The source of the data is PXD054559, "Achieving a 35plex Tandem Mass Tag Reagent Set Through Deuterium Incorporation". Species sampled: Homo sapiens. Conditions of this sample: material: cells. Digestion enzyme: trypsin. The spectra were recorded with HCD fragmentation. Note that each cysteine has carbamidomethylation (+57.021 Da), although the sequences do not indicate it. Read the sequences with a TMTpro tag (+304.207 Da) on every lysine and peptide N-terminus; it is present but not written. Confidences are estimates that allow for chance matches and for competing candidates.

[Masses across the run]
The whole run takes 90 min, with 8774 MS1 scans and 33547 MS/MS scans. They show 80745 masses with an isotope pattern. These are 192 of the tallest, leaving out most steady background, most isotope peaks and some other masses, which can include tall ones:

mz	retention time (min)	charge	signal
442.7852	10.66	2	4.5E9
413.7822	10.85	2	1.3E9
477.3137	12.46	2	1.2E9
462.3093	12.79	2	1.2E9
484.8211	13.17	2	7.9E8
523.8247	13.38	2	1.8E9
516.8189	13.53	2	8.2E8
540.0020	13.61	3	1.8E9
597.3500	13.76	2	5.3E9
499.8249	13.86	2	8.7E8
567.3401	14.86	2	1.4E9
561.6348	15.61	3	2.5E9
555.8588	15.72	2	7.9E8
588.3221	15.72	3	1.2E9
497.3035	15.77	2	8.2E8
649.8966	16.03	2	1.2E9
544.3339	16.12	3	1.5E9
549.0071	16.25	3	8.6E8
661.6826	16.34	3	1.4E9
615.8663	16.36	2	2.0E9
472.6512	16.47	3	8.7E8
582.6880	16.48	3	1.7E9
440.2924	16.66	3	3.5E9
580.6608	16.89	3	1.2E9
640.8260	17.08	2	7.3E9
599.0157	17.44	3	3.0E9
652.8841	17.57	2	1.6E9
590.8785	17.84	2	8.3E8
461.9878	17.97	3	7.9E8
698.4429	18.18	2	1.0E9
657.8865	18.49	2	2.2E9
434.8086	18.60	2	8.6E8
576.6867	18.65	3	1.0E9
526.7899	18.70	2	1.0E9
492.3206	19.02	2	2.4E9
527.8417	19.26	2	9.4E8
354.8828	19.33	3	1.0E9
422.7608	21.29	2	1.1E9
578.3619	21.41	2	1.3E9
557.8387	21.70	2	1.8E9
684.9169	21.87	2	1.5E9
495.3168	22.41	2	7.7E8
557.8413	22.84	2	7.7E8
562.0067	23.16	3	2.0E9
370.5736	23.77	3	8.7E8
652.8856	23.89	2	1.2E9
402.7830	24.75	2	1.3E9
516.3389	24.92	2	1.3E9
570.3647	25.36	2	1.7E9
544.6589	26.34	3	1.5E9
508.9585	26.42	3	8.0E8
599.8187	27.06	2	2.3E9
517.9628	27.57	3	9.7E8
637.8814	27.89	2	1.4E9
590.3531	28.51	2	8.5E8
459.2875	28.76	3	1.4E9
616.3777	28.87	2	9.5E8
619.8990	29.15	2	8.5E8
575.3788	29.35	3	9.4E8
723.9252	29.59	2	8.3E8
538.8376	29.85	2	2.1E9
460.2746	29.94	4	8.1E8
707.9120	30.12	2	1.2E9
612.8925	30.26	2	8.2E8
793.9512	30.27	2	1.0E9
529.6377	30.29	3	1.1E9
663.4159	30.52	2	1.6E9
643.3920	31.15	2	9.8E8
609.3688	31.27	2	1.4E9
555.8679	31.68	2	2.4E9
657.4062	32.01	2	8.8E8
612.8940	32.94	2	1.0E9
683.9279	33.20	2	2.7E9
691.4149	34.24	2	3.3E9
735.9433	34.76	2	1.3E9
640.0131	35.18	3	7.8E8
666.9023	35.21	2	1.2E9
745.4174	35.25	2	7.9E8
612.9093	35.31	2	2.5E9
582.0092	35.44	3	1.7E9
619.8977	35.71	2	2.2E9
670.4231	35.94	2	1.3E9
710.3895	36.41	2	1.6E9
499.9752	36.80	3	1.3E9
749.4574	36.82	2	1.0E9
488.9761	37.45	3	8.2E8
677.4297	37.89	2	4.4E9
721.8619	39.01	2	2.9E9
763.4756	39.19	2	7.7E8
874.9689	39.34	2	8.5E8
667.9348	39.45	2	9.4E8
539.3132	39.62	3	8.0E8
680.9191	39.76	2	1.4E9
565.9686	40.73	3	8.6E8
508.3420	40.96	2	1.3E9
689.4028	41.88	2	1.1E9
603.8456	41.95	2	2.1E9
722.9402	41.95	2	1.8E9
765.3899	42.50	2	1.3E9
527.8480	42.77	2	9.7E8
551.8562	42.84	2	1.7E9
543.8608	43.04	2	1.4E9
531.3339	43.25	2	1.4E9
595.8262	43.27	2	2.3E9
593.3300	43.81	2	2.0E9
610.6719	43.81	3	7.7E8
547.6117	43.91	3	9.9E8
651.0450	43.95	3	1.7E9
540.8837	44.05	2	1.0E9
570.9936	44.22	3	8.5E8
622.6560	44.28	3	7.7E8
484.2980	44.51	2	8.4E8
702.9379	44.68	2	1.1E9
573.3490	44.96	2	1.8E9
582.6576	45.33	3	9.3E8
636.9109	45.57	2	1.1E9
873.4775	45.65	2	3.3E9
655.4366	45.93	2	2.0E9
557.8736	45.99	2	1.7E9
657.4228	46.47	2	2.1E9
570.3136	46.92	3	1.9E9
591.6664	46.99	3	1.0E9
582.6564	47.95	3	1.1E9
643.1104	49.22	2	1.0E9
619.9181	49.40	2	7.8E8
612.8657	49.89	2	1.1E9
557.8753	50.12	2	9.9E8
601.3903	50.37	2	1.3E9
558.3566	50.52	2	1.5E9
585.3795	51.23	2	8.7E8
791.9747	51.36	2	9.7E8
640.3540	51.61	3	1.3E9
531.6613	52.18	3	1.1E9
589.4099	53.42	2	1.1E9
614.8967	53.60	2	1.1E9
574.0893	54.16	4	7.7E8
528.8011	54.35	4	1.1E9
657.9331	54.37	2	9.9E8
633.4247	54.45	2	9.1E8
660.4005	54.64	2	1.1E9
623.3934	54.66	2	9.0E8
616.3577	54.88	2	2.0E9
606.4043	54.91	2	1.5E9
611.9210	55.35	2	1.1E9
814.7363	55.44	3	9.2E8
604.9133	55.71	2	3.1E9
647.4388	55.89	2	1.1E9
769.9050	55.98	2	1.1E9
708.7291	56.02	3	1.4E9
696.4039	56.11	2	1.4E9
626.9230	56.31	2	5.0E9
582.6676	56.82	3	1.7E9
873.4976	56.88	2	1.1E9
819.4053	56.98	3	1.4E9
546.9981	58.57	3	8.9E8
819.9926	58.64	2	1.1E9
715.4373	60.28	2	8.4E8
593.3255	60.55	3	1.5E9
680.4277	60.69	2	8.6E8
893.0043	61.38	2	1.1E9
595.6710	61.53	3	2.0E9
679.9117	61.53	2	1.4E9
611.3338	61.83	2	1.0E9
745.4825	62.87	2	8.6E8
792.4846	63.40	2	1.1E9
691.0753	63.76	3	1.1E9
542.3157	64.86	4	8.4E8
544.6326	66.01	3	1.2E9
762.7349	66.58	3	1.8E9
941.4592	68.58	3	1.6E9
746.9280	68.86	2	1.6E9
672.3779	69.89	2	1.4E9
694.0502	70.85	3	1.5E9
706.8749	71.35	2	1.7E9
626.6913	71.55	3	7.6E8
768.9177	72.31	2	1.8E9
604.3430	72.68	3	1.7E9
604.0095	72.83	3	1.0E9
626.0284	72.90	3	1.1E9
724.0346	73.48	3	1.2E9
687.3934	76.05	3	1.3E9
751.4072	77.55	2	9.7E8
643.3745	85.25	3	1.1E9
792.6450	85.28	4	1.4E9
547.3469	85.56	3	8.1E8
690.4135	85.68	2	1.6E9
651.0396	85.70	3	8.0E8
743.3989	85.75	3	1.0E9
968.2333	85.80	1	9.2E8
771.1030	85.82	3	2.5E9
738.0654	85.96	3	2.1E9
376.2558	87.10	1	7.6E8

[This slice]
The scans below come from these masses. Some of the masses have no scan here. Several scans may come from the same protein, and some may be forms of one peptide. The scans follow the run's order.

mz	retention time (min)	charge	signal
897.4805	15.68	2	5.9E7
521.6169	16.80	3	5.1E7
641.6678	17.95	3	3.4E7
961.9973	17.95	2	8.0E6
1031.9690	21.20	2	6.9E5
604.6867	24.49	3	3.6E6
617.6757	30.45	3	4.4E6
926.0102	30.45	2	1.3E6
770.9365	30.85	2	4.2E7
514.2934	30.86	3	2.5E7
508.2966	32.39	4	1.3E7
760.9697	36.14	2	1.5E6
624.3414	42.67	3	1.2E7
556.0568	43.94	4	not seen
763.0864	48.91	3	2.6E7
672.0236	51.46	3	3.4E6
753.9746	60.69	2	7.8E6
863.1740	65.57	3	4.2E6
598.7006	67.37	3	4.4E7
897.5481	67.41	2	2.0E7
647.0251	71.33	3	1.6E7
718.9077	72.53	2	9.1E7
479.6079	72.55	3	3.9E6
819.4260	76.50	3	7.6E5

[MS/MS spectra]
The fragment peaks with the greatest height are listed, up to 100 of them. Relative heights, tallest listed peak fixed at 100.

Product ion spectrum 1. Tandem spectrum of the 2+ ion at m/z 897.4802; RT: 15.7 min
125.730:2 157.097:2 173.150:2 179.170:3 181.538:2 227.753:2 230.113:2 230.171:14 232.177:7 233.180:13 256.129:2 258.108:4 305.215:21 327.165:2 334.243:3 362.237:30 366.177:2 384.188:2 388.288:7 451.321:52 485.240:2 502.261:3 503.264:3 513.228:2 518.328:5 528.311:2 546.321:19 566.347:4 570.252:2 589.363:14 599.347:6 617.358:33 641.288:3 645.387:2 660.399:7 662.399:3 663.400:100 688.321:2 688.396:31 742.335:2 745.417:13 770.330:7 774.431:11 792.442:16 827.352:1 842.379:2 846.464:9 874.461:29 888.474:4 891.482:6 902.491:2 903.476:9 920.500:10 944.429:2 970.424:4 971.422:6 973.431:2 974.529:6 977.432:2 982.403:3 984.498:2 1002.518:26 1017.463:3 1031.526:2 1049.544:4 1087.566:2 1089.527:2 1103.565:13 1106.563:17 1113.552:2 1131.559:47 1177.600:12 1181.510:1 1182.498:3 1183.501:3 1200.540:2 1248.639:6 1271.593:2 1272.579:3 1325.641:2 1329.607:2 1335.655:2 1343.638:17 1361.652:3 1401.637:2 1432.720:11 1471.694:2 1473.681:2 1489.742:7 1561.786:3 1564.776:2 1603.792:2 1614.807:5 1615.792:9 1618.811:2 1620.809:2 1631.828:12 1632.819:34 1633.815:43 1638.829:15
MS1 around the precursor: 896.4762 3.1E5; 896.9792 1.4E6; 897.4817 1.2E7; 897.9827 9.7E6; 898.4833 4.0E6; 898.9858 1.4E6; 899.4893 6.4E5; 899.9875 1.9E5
Matched peaks: 451.321 y1 +K | 566.347 y2 +D | 663.400 y3 +P | 792.442 y4 +E | 920.500 y5 +Q | 1049.544 y6 +E | 1106.563 y7 +G | 1177.600 y8 +A | 1248.639 y9 +A | 1432.720 y11 +PS | 362.237 b1 +G | 546.321 b3 +PS | 617.358 b4 +A | 688.396 b5 +A | 745.417 b6 +G | 874.461 b7 +E | 1002.518 b8 +Q | 1131.559 b9 +E | 1343.638 b11 +PD | 645.387 y3-H2O | 774.431 y4-H2O | 902.491 y5-H2O | 903.476 y5-NH3 | 1031.526 y6-H2O | 528.311 b3-H2O | 599.347 b4-H2O | 1113.552 b9-H2O | 1325.641 b11-H2O | 334.243 a1 | 518.328 a3 | 589.363 a4 | 660.399 a5 | 846.464 a7 | 974.529 a8 | 1103.565 a9 | 888.474 precursor-H2O^2+ | 230.113 internal SAA | 256.129 internal PSA | 258.108 internal EQ | 327.165 internal PSAA | 384.188 internal PSAAG | 513.228 internal PSAAGE | 305.215 whole tag
Top candidate: GPSAAGEQEPDK
Reliability: 99%

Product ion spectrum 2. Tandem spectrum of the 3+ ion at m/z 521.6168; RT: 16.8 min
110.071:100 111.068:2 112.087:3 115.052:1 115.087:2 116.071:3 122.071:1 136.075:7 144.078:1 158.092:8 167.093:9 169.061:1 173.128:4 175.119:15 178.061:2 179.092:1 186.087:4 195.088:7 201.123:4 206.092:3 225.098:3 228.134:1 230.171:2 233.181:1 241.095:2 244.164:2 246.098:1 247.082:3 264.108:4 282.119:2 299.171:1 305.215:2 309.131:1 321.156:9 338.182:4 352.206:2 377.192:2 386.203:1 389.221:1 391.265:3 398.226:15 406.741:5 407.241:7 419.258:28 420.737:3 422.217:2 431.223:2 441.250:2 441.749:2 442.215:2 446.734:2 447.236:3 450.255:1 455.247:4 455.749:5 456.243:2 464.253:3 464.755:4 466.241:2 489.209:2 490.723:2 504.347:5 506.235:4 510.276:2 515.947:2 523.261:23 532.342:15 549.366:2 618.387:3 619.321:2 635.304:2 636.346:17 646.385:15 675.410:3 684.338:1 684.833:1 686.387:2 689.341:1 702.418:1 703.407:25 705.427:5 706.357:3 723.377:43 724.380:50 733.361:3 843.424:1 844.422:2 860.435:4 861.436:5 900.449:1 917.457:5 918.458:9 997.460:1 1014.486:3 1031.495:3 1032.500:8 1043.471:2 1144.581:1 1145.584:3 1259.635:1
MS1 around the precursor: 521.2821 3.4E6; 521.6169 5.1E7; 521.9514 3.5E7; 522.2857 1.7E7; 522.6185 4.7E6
Matched peaks: 175.119 y1 +R | 338.182 y2 +Y | 466.241 y3 +Q | 523.261 y4 +G | 636.346 y5 +I | 723.377 y6 +S | 860.435 y7 +H | 917.457 y8 +G | 1031.495 y9 +N | 1144.581 y10 +L | 419.258 b1 +N | 532.342 b2 +L | 646.385 b3 +N | 703.407 b4 +G | 420.737 b5^2+ +H | 464.253 b6^2+ +S | 158.092 y1-NH3 | 321.156 y2-NH3 | 506.235 y4-NH3 | 619.321 y5-NH3 | 706.357 y6-NH3 | 1014.486 y9-NH3 | 686.387 b4-NH3 | 455.247 b6-H2O^2+ | 391.265 a1 | 504.347 a2 | 618.387 a3 | 675.410 a4 | 515.947 precursor-NH3^3+ | 167.093 internal GH-CO | 173.128 internal SI-CO | 186.087 internal GQ | 195.088 internal GH | 201.123 internal SI | 225.098 internal HS | 228.134 internal LN | 264.108 internal GHS-H2O | 282.119 internal GHS | 299.171 internal IGQ | 309.131 internal NGH | 386.203 internal SIGQ | 422.217 internal LNGH | 110.071 imm H | 112.087 imm R-NH3 | 136.075 imm Y | 305.215 whole tag
Top candidate: NLNGHSIGQYR
Reliability: 99%

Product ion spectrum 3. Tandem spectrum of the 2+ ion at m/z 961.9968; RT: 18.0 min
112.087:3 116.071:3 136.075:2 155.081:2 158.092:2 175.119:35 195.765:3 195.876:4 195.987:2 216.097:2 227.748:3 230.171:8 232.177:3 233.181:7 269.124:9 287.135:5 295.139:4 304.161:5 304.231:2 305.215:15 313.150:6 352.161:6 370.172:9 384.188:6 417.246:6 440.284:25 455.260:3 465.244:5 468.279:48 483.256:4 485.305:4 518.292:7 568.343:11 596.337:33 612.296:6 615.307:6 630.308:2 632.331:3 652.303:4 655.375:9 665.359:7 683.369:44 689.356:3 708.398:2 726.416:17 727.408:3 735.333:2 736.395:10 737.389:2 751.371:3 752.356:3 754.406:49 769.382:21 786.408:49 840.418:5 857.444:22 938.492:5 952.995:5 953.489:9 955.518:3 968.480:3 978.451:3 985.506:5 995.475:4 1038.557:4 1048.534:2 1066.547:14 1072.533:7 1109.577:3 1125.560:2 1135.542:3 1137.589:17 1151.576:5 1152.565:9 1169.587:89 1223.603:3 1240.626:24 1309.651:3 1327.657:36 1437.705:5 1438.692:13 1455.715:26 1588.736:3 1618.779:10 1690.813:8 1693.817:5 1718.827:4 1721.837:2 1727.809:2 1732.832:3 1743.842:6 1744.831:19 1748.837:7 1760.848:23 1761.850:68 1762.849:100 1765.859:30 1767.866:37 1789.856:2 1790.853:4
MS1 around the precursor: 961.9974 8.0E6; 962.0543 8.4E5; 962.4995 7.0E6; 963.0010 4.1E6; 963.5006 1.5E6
Matched peaks: 175.119 y1 +R | 304.161 y2 +E | 417.246 y3 +I | 518.292 y4 +T | 632.331 y5 +N | 689.356 y6 +G | 786.408 y7 +P | 857.444 y8 +A | 985.506 y9 +Q | 1072.533 y10 +S | 1169.587 y11 +P | 1240.626 y12 +A | 1327.657 y13 +S | 1455.715 y14 +Q | 468.279 b1 +Y | 596.337 b2 +Q | 683.369 b3 +S | 754.406 b4 +A | 938.492 b6 +PS | 1066.547 b7 +Q | 1137.589 b8 +A | 158.092 y1-NH3 | 287.135 y2-NH3 | 615.307 y5-NH3 | 769.382 y7-NH3 | 840.418 y8-NH3 | 968.480 y9-NH3 | 1151.576 y11-H2O | 1152.565 y11-NH3 | 1223.603 y12-NH3 | 1309.651 y13-H2O | 1437.705 y14-H2O | 1438.692 y14-NH3 | 665.359 b3-H2O | 736.395 b4-H2O | 1048.534 b7-H2O | 440.284 a1 | 568.343 a2 | 655.375 a3 | 1038.557 a7 | 952.995 precursor-H2O^2+ | 953.489 precursor-NH3^2+ | 155.081 internal PG | 216.097 internal QS | 269.124 internal PGN | 295.139 internal PSQ-H2O | 313.150 internal PSQ | 370.172 internal PGNT | 384.188 internal QSAP | 483.256 internal PGNTI | 612.296 internal PGNTIE | 112.087 imm R-NH3 | 136.075 imm Y | 305.215 whole tag
Top candidate: YQSAPSQAPGNTIER
Reliability: 99%

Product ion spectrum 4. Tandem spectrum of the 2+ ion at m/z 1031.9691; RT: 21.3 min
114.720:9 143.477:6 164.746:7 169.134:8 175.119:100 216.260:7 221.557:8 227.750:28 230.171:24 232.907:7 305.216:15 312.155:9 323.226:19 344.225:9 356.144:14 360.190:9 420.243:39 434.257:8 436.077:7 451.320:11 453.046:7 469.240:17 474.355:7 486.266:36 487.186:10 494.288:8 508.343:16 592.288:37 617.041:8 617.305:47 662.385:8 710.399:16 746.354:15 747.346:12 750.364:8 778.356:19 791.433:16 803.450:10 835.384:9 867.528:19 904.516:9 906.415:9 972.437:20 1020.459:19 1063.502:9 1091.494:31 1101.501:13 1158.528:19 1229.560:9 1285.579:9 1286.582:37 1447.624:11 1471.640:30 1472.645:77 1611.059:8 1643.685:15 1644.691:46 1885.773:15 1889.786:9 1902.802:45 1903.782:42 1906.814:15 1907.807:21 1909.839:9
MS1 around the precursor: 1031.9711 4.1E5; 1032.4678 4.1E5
Matched peaks: 175.119 y1 +R | 486.266 y4 +PVD | 617.305 y5 +M | 746.354 y6 +E | 972.437 y8 +PE | 1285.579 y13 | 1471.640 y15 +GE | 1643.685 y17 +GD | 420.243 b1 +D | 592.288 b3 +GD | 778.356 b5 +GE | 835.384 b6 +G | 906.415 b7 +A | 1020.459 b9 +GG | 1091.494 b10 +A | 469.240 y4-NH3 | 1063.502 a10 | 312.155 internal PVD | 356.144 internal PEE | 487.186 internal PEEM | 305.216 whole tag
Top candidate: DGDGEGAGGAPEEMPVDR
Reliability: 99%

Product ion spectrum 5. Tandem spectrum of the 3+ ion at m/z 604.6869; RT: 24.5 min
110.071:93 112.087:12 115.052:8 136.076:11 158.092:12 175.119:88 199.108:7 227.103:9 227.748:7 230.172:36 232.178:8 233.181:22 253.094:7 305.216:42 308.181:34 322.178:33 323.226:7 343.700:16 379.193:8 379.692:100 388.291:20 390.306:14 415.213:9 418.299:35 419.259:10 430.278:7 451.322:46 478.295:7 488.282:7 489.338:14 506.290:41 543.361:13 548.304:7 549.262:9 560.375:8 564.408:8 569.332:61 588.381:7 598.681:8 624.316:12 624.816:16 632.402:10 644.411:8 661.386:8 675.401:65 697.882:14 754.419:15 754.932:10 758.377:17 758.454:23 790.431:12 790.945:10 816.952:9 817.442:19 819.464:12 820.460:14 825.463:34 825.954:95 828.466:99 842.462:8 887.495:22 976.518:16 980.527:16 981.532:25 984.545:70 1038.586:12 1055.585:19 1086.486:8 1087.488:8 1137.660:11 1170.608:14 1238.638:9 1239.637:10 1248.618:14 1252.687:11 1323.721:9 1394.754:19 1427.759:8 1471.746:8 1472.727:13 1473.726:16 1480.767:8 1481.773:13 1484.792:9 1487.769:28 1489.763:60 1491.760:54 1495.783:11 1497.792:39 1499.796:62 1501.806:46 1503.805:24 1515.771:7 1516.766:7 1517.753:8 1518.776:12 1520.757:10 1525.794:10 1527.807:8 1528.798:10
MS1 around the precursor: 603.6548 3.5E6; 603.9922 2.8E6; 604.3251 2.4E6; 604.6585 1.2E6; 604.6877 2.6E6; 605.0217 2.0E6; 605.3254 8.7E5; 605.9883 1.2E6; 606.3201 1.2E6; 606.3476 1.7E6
Matched peaks: 175.119 y1 +R | 549.262 y5 | 1038.586 y7 +GK | 1137.660 y8 +V | 569.332 y8^2+ | 1252.687 y9 +D | 1323.721 y10 +A | 1394.754 y11 +A | 697.882 y11^2+ | 418.299 b1 +L | 489.338 b2 +A | 560.375 b3 +A | 675.401 b4 +D | 632.402 b7^2+ +VGK | 819.464 b11^2+ | 158.092 y1-NH3 | 390.306 a1 | 598.681 precursor-H2O^3+ | 112.087 imm R-NH3 | 305.216 whole tag
Top candidate: LAADVGKSGTER
Reliability: 99%
Another precursor seems to contribute: GGSHDAPENTLAAIR [z=3] - 419.259 b2 | 430.278 y4 | 506.290 b3 | 543.361 y5 | 644.411 y6 | 758.377 b5 | 758.454 y7 | 887.495 y8 | 984.545 y9 | 1055.585 y10 | 1170.608 y11

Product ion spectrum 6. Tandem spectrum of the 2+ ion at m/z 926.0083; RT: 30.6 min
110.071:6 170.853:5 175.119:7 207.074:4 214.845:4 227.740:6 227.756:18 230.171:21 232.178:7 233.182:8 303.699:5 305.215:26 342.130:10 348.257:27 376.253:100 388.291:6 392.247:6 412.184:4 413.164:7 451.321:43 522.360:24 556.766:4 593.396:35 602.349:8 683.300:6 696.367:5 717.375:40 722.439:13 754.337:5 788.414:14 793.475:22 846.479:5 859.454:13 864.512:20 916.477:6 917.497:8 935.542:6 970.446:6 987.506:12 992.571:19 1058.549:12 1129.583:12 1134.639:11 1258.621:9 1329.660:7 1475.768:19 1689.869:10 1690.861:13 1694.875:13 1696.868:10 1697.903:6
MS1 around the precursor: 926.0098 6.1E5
Matched peaks: 451.321 y1 +K | 522.360 y2 +A | 593.396 y3 +A | 722.439 y4 +E | 793.475 y5 +A | 864.512 y6 +A | 935.542 y7 +A | 992.571 y8 +G | 1134.639 y10 +AA | 1475.768 y13 +PED | 376.253 b1 +A | 602.349 b3 +PE | 717.375 b4 +D | 788.414 b5 +A | 859.454 b6 +A | 916.477 b7 +G | 987.506 b8 +A | 1058.549 b9 +A | 1129.583 b10 +A | 1258.621 b11 +E | 1329.660 b12 +A | 348.257 a1 | 917.497 precursor-NH3^2+ | 342.130 internal PED | 305.215 whole tag
Top candidate: APEDAAGAAAEAAK
Reliability: 99%

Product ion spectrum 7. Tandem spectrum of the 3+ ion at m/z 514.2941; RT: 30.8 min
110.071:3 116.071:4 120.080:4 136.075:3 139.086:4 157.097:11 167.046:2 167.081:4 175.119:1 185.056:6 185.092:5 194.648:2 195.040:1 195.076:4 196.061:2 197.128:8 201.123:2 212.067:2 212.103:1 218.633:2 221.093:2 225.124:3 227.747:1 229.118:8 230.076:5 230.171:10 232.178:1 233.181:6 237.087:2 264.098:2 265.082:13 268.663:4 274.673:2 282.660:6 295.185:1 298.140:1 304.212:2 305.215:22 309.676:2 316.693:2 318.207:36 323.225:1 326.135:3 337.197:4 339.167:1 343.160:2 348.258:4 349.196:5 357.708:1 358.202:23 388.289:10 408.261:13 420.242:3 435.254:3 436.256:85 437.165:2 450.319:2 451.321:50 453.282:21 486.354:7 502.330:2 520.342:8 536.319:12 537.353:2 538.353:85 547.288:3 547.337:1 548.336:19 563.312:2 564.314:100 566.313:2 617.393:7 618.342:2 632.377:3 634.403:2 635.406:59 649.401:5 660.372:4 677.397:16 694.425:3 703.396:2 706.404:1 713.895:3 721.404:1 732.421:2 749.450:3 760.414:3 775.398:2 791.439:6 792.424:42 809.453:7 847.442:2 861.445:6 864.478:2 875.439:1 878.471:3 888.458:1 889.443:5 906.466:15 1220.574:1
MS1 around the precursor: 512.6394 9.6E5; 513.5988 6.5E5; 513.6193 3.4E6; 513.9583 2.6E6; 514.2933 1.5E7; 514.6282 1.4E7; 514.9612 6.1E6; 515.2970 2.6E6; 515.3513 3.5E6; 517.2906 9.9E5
Matched peaks: 451.321 y1 +K | 538.353 y2 +S | 635.406 y3 +P | 318.207 y3^2+ | 749.450 y4 +N | 864.478 y5 +D | 436.256 b1 +M | 564.314 b2 +Q | 677.397 b3 +L | 792.424 b4 +D | 906.466 b5 +N | 520.342 y2-H2O | 617.393 y3-H2O | 732.421 y4-NH3 | 847.442 y5-NH3 | 547.288 b2-NH3 | 660.372 b3-NH3 | 775.398 b4-NH3 | 888.458 b5-H2O | 889.443 b5-NH3 | 408.261 a1 | 536.319 a2 | 649.401 a3 | 878.471 a5 | 157.097 internal PS-CO | 167.081 internal PS-H2O | 185.092 internal PS | 201.123 internal LD-CO | 212.103 internal NP | 229.118 internal LD | 230.076 internal DN | 343.160 internal LDN | 305.215 whole tag
Top candidate: MQLDNPSK
Reliability: 99%

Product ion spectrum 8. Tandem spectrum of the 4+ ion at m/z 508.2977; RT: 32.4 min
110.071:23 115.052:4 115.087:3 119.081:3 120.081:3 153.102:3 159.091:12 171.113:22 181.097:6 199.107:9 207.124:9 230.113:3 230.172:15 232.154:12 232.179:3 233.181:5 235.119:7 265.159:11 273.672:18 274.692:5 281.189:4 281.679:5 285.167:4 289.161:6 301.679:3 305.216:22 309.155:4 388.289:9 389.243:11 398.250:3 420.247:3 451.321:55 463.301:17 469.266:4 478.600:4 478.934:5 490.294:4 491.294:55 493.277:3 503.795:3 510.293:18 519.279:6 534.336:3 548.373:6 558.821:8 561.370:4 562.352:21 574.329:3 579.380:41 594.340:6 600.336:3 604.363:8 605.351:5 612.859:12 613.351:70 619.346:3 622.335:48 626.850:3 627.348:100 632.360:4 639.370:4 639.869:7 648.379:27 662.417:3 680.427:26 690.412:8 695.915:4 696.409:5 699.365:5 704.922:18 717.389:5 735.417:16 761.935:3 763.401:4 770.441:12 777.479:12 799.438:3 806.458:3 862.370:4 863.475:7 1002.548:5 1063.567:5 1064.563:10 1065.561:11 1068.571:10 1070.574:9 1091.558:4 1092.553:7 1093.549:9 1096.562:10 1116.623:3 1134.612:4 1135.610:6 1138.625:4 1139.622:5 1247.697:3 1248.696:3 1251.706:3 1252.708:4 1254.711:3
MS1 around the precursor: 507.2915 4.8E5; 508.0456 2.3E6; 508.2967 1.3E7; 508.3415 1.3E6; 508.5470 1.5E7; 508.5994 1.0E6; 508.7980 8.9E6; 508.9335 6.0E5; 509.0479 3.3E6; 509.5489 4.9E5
Matched peaks: 451.321 y1 +K | 579.380 y2 +Q | 680.427 y3 +T | 777.479 y4 +P | 389.243 y4^2+ | 612.859 y8^2+ | 648.379 y9^2+ +A | 704.922 y10^2+ +L | 770.441 y11^2+ +M | 491.294 b1 +W | 622.335 b2 +M | 735.417 b3 +L | 806.458 b4 +A | 863.475 b5 +G | 510.293 b6^2+ +R | 1116.623 b7 +P | 558.821 b7^2+ | 627.348 b8^2+ +H | 561.370 y2-H2O | 562.352 y2-NH3 | 281.679 y2-NH3^2+ | 662.417 y3-H2O | 639.370 y9-H2O^2+ | 639.869 y9-NH3^2+ | 695.915 y10-H2O^2+ | 696.409 y10-NH3^2+ | 761.935 y11-NH3^2+ | 1002.548 b6-NH3 | 717.389 b10-H2O^2+ | 463.301 a1 | 594.340 a2 | 503.795 precursor-H2O^4+ | 171.113 internal PT-CO | 181.097 internal PT-H2O | 199.107 internal PT | 207.124 internal PH-CO | 230.113 internal TQ | 235.119 internal PH | 285.167 internal AGR | 398.250 internal LAGR | 110.071 imm H | 159.091 imm W | 305.216 whole tag
Top candidate: WMLAGRPHPTQK
Reliability: 99%

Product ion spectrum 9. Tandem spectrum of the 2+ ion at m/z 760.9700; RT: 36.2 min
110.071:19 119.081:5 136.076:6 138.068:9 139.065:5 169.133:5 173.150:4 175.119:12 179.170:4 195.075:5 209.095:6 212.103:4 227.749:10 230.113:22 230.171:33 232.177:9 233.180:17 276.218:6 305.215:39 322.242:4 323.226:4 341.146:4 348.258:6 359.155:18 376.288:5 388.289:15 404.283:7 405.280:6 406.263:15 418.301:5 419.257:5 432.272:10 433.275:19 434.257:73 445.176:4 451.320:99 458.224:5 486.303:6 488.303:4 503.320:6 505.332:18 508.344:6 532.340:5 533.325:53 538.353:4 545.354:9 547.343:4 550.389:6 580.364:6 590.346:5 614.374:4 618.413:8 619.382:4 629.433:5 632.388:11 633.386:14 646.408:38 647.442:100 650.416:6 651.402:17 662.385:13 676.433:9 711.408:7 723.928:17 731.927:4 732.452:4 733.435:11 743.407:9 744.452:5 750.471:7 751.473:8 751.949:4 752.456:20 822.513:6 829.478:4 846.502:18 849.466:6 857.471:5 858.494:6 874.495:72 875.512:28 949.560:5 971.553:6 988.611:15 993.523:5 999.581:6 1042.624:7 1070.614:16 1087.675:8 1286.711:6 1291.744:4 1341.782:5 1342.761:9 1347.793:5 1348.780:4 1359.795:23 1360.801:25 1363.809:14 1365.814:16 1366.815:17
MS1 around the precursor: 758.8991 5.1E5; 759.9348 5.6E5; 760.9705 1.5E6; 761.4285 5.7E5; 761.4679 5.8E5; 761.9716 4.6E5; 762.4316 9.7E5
Matched peaks: 451.320 y1 +K | 550.389 y2 +V | 647.442 y3 +P | 988.611 y6 +LNN | 1087.675 y7 +V | 434.257 b1 +E | 533.325 b2 +V | 646.408 b3 +L | 874.495 b5 +NN | 971.553 b6 +P | 1070.614 b7 +V | 629.433 y3-H2O | 744.452 y4-NH3 | 858.494 y5-NH3 | 857.471 b5-NH3 | 406.263 a1 | 505.332 a2 | 618.413 a3 | 846.502 a5 | 1042.624 a7 | 752.456 precursor-NH3^2+ | 212.103 internal NP | 305.215 whole tag
Top candidate: EVLNNPVK
Reliability: 99%

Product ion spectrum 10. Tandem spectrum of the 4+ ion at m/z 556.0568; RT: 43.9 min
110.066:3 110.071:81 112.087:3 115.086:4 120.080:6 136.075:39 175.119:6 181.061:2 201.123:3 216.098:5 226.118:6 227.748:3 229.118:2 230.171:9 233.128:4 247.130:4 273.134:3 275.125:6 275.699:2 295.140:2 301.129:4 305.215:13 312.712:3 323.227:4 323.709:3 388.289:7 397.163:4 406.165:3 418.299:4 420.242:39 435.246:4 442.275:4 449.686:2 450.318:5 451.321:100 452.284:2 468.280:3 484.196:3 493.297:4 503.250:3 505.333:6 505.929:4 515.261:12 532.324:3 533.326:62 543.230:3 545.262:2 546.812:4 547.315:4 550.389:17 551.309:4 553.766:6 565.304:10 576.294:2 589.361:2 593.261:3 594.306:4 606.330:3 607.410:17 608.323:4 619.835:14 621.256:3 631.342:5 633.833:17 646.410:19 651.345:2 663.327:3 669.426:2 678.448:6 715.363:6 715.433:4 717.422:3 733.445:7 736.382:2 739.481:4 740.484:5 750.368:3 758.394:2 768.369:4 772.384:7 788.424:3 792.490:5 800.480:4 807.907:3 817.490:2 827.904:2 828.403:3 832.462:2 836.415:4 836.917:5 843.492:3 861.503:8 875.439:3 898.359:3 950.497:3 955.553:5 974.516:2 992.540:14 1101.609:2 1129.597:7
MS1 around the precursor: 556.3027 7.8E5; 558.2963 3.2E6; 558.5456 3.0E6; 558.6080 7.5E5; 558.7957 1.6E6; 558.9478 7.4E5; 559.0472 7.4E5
Matched peaks: 451.321 y1 +K | 550.389 y2 +V | 275.699 y2^2+ | 607.410 y3 +G | 678.448 y4 +A | 792.490 y5 +N | 955.553 y6 +Y | 546.812 y7^2+ +H | 420.242 b1 +D | 533.326 b2 +L | 646.410 b3 +L | 733.445 b4 +S | 861.503 b5 +Q | 992.540 b6 +M | 1129.597 b7 +H | 565.304 b7^2+ | 633.833 b8^2+ +H | 715.363 b9^2+ +Y | 772.384 b10^2+ +N | 515.261 b10^3+ | 807.907 b11^2+ +A | 836.415 b12^2+ +G | 736.382 y10-NH3^2+ | 715.433 b4-H2O | 843.492 b5-H2O | 827.904 b12-NH3^2+ | 505.333 a2 | 1101.609 a7 | 201.123 internal LS | 216.098 internal SQ | 247.130 internal HH-CO | 273.134 internal HY-CO | 275.125 internal HH | 301.129 internal HY | 397.163 internal QMH | 406.165 internal MHH | 484.196 internal SQMH | 110.071 imm H | 136.075 imm Y | 305.215 whole tag | 547.315 y7^2+ 13C | 828.403 b12-NH3^2+ 13C | 836.917 b12^2+ 13C
Top candidate: DLLSQMHHYNAGVK
Reliability: 99%

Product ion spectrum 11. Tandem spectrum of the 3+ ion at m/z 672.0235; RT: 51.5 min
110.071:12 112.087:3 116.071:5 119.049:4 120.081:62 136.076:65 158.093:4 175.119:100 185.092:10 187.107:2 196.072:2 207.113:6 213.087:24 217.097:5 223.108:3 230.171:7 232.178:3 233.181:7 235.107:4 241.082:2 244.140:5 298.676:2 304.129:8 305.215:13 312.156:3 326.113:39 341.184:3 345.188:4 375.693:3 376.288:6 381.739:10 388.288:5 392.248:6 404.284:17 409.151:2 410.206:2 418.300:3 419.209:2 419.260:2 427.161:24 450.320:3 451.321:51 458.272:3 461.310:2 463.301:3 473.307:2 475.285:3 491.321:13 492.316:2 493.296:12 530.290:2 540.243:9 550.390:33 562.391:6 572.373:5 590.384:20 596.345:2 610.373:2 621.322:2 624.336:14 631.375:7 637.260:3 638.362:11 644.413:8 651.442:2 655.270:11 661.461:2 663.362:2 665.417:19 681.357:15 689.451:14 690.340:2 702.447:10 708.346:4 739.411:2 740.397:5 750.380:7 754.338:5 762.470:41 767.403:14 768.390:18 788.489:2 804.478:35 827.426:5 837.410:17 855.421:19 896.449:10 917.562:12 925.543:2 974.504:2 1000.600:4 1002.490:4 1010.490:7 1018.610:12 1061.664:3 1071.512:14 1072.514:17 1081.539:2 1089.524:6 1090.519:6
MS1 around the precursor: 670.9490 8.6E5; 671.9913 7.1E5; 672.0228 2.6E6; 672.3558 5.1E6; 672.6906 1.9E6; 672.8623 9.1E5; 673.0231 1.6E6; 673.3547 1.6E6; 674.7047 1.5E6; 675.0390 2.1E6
Matched peaks: 451.321 y1 +K | 550.390 y2 +V | 665.417 y3 +D | 762.470 y4 +P | 381.739 y4^2+ | 925.543 y5 +Y | 392.248 b1 +S | 493.296 b2 +T | 624.336 b3 +M | 681.357 b4 +G | 768.390 b5 +S | 855.421 b6 +S | 1002.490 b7 +F | 1089.524 b8 +S | 475.285 b2-H2O | 750.380 b5-H2O | 837.410 b6-H2O | 1071.512 b8-H2O | 596.345 a3 | 740.397 a5 | 827.426 a6 | 312.156 internal PDV | 120.081 imm F | 136.076 imm Y | 305.215 whole tag | 1072.514 b8-H2O 13C | 1090.519 b8 13C
Top candidate: STMGSSFSYPDVK
Reliability: 99%

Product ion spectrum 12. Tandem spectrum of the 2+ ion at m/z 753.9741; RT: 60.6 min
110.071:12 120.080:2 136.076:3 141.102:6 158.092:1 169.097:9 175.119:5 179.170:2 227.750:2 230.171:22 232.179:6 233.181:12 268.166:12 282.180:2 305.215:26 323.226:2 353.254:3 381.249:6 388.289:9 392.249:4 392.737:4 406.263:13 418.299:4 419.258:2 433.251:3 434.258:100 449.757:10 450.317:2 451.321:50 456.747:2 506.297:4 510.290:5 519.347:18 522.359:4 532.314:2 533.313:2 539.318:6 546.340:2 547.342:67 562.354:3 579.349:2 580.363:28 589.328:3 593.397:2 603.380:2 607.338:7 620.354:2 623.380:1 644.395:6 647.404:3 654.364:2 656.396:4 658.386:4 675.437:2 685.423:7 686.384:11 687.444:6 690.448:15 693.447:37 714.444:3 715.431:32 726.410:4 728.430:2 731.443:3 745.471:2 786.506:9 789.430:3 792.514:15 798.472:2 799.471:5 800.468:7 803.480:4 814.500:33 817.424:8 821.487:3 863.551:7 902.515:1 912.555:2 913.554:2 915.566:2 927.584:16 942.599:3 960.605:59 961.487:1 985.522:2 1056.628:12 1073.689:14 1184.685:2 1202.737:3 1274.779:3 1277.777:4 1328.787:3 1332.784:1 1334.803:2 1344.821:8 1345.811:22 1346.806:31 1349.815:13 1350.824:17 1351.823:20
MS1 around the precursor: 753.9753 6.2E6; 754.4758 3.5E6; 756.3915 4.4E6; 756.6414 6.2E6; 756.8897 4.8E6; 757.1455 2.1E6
Matched peaks: 451.321 y1 +K | 580.363 y2 +E | 693.447 y3 +L | 792.514 y4 +V | 863.551 y5 +A | 960.605 y6 +P | 1073.689 y7 +L | 434.258 b1 +E | 547.342 b2 +L | 644.395 b3 +P | 715.431 b4 +A | 814.500 b5 +V | 927.584 b6 +L | 1056.628 b7 +E | 562.354 y2-H2O | 675.437 y3-H2O | 942.599 y6-H2O | 406.263 a1 | 519.347 a2 | 786.506 a5 | 141.102 internal PA-CO | 169.097 internal PA | 268.166 internal PAV | 282.180 internal LPA | 381.249 internal LPAV | 510.290 internal PAVLE | 305.215 whole tag
Top candidate: ELPAVLEK
Reliability: 99%

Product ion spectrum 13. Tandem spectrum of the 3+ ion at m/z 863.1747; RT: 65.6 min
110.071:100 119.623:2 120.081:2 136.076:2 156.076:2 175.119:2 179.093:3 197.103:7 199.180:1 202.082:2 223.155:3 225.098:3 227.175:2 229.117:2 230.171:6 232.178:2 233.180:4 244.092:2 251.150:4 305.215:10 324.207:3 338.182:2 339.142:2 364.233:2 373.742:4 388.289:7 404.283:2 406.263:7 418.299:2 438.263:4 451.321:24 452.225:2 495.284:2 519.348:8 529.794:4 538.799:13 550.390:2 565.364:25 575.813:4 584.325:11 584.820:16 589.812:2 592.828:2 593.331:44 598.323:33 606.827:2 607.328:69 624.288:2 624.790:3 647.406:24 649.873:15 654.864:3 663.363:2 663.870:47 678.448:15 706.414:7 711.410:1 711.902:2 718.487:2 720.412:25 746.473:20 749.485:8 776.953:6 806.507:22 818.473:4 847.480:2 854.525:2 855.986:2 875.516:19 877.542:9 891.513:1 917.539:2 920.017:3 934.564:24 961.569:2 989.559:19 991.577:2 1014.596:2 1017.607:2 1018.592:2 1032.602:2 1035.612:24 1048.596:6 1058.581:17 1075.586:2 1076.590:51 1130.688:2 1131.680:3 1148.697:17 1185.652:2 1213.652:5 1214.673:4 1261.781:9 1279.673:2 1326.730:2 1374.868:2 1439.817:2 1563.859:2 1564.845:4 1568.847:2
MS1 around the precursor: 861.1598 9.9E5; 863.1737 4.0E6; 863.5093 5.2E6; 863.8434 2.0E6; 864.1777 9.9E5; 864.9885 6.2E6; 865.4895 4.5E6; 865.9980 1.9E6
Matched peaks: 451.321 y1 +K | 565.364 y2 +N | 678.448 y3 +L | 749.485 y4 +A | 806.507 y5 +G | 877.542 y6 +A | 934.564 y7 +G | 1035.612 y8 +T | 1148.697 y9 +L | 1261.781 y10 +I | 1374.868 y11 +L | 406.263 b1 +T | 519.348 b2 +I | 647.406 b3 +Q | 746.473 b4 +V | 875.516 b5 +E | 989.559 b6 +N | 1076.590 b7 +S | 1213.652 b8 +H | 607.328 b8^2+ | 1326.730 b9 +L | 663.870 b9^2+ | 1439.817 b10 +I | 720.412 b10^2+ | 776.953 b11^2+ +L | 855.986 b13^2+ +TG | 891.513 b14^2+ +A | 920.017 b15^2+ +G | 917.539 y7-NH3 | 1017.607 y8-H2O | 1018.592 y8-NH3 | 1130.688 y9-H2O | 1131.680 y9-NH3 | 1058.581 b7-H2O | 598.323 b8-H2O^2+ | 654.864 b9-H2O^2+ | 711.410 b10-H2O^2+ | 711.902 b10-NH3^2+ | 818.473 b12-H2O^2+ | 847.480 b13-NH3^2+ | 961.569 a6 | 1048.596 a7 | 1185.652 a8 | 197.103 internal SH-CO | 199.180 internal LI-CO | 202.082 internal NS | 223.155 internal HL-CO | 225.098 internal SH | 227.175 internal LI | 229.117 internal VE | 244.092 internal EN | 251.150 internal HL | 338.182 internal SHL | 339.142 internal NSH | 364.233 internal HLI | 452.225 internal NSHL | 110.071 imm H | 305.215 whole tag
Top candidate: TIQVENSHLILTGAGALNK
Reliability: 99%

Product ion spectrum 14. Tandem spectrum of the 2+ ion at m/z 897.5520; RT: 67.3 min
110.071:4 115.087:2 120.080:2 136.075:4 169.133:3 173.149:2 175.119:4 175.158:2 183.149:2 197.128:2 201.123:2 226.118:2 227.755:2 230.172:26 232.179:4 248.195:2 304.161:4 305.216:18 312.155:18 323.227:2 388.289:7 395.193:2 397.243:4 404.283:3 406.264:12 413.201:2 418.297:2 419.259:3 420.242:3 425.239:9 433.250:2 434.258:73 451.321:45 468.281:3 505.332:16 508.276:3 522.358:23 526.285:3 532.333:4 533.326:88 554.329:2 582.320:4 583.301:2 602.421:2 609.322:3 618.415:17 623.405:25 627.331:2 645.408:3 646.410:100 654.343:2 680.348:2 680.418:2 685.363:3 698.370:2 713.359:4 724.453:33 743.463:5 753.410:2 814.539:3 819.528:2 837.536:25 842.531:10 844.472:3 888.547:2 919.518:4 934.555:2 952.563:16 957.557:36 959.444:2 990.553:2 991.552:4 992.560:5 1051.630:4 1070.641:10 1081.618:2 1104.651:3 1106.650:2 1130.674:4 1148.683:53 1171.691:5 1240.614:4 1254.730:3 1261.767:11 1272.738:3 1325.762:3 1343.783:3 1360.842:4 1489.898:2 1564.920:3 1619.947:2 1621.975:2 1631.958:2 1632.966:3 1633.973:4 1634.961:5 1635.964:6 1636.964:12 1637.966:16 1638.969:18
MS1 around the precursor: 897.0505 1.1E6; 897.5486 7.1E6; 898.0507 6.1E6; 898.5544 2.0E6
Matched peaks: 451.321 y1 +K | 522.358 y2 +A | 623.405 y3 +T | 724.453 y4 +T | 837.536 y5 +I | 952.563 y6 +D | 1051.630 y7 +V | 1148.683 y8 +P | 1261.767 y9 +L | 1360.842 y10 +V | 434.258 b1 +E | 533.326 b2 +V | 646.410 b3 +L | 743.463 b4 +P | 842.531 b5 +V | 957.557 b6 +D | 1070.641 b7 +I | 1171.691 b8 +T | 1272.738 b9 +T | 1343.783 b10 +A | 819.528 y5-H2O | 934.555 y6-H2O | 1130.674 y8-H2O | 1254.730 b9-H2O | 1325.762 b10-H2O | 406.264 a1 | 505.332 a2 | 618.415 a3 | 814.539 a5 | 888.547 precursor-H2O^2+ | 169.133 internal PV-CO | 197.128 internal PV | 312.155 internal PVD | 425.239 internal LPVD | 526.285 internal PVDIT | 627.331 internal PVDITT | 305.216 whole tag
Top candidate: EVLPVDITTAK
Reliability: 99%

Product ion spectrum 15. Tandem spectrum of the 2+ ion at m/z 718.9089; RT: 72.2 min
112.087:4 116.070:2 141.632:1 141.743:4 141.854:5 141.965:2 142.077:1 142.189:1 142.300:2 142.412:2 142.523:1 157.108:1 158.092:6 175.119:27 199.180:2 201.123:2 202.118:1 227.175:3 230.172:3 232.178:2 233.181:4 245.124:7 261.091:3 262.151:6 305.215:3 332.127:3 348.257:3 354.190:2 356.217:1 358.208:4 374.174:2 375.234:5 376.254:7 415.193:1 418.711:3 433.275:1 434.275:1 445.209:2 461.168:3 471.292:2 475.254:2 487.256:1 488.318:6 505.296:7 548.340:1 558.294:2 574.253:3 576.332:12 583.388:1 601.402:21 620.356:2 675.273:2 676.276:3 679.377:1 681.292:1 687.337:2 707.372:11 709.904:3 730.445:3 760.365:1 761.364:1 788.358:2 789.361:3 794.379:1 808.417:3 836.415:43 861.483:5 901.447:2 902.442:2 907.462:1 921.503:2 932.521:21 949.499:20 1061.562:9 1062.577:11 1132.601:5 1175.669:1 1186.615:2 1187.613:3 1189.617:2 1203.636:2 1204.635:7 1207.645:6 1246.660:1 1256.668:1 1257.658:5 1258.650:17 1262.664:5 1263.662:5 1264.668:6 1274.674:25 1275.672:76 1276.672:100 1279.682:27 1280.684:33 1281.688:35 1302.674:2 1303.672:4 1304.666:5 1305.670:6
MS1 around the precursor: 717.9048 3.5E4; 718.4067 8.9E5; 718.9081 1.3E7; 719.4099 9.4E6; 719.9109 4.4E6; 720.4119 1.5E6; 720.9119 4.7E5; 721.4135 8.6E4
Matched peaks: 175.119 y1 +R | 262.151 y2 +S | 375.234 y3 +L | 488.318 y4 +L | 601.402 y5 +I | 730.445 y6 +E | 861.483 y7 +M | 932.521 y8 +A | 1061.562 y9 +E | 376.254 b1 +A | 505.296 b2 +E | 576.332 b3 +A | 707.372 b4 +M | 836.415 b5 +E | 949.499 b6 +I | 1062.577 b7 +L | 1175.669 b8 +L | 157.108 y1-H2O | 158.092 y1-NH3 | 245.124 y2-NH3 | 358.208 y3-NH3 | 471.292 y4-NH3 | 583.388 y5-H2O | 348.257 a1 | 548.340 a3 | 679.377 a4 | 808.417 a5 | 921.503 a6 | 709.904 precursor-H2O^2+ | 332.127 internal EAM | 356.217 internal EIL | 374.174 internal MEI | 445.209 internal AMEI | 461.168 internal EAME | 487.256 internal MEIL | 112.087 imm R-NH3 | 305.215 whole tag
Top candidate: AEAMEILLSR
Reliability: 99%

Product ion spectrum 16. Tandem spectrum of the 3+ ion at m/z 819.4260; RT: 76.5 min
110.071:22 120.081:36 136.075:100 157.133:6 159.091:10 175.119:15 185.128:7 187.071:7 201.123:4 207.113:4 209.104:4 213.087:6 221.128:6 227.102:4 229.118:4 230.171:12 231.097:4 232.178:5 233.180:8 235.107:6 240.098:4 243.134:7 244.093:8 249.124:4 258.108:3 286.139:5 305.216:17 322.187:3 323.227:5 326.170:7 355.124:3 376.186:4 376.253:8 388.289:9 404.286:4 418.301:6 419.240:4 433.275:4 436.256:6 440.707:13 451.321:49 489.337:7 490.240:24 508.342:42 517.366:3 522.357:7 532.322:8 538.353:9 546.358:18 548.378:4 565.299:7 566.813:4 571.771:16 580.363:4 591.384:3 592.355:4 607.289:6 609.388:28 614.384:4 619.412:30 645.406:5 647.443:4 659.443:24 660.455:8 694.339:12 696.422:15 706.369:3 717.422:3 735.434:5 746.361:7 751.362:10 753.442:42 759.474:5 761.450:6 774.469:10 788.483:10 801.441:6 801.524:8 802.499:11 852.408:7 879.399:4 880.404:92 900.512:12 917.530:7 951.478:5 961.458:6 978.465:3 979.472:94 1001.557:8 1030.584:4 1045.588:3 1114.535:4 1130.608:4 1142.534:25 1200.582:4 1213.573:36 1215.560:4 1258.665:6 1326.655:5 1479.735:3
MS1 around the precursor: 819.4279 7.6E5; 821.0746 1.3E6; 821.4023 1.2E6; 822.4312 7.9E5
Matched peaks: 451.321 y1 +K | 508.342 y2 +G | 609.388 y3 +T | 696.422 y4 +S | 753.442 y5 +G | 900.512 y6 +F | 1001.557 y7 +T | 1130.608 y8 +E | 436.256 b1 +M | 565.299 b2 +E | 694.339 b3 +E | 751.362 b4 +G | 880.404 b5 +E | 979.472 b6 +V | 1142.534 b7 +Y | 1213.573 b8 +A | 1326.655 b9 +I | 591.384 y3-H2O | 735.434 y5-H2O | 961.458 b6-H2O | 852.408 a5 | 951.478 a6 | 1114.535 a7 | 157.133 internal AI-CO | 185.128 internal AI | 187.071 internal EG | 201.123 internal EV-CO | 207.113 internal YA-CO | 213.087 internal ET-H2O | 221.128 internal TF-CO | 229.118 internal EV | 231.097 internal ET | 235.107 internal YA | 243.134 internal IE | 249.124 internal TF | 286.139 internal GEV | 120.081 imm F | 136.075 imm Y | 305.216 whole tag
Top candidate: MEEGEVYAIETFGSTGK
Reliability: 99%

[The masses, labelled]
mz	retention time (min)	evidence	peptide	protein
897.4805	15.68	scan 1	GPSAAGEQEPDK	METAP2
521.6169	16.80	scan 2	NLNGHSIGQYR	METAP2
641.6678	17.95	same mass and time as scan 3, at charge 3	YQSAPSQAPGNTIER	SPATS2
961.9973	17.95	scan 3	YQSAPSQAPGNTIER	SPATS2
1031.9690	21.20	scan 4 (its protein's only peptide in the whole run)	DGDGEGAGGAPEEMPVDR	RXRB (rests on one peptide)
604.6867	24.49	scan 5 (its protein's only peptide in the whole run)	LAADVGKSGTER	SLC25A6 (rests on one peptide)
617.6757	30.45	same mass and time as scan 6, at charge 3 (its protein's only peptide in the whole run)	APEDAAGAAAEAAK	CTTNBP2 (rests on one peptide)
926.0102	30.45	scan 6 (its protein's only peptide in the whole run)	APEDAAGAAAEAAK	CTTNBP2 (rests on one peptide)
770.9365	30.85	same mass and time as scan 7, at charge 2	MQLDNPSK	ACACA
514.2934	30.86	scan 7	MQLDNPSK	ACACA
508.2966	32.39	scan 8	WMLAGRPHPTQK	ACACA
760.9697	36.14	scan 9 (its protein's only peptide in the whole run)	EVLNNPVK	CWC25 (rests on one peptide)
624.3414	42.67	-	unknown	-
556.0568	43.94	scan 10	DLLSQMHHYNAGVK	TEX10
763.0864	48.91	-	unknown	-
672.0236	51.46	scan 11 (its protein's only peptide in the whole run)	STMGSSFSYPDVK	KDF1 (or a close relative) (rests on one peptide)
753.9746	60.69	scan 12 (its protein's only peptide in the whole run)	ELPAVLEK	RXYLT1 (rests on one peptide)
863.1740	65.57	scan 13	TIQVENSHLILTGAGALNK	ACACA
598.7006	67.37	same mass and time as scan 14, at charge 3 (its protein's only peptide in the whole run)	EVLPVDITTAK	SPDL1 (rests on one peptide)
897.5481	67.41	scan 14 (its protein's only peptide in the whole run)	EVLPVDITTAK	SPDL1 (rests on one peptide)
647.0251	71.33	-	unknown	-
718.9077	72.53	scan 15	AEAMEILLSR	SPATS2
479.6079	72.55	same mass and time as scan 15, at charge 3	AEAMEILLSR	SPATS2
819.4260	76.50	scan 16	MEEGEVYAIETFGSTGK	METAP2

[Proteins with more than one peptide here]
- Scans 1, 2 and 16: 3 peptides of Methionine aminopeptidase 2 (METAP2, P50579). These scans cover residues 47-58, 327-337 and 355-371 of its 478 residues.
- Scans 3 and 15: 2 peptides of Spermatogenesis-associated serine-rich protein 2 (SPATS2, Q86XZ4). These scans cover residues 297-306 and 488-502 of its 545 residues.
- Scans 7, 8 and 13: 3 peptides of Acetyl-CoA carboxylase 1 (ACACA, Q13085). These scans cover residues 818-825, 1838-1856 and 1936-1947 of its 2346 residues.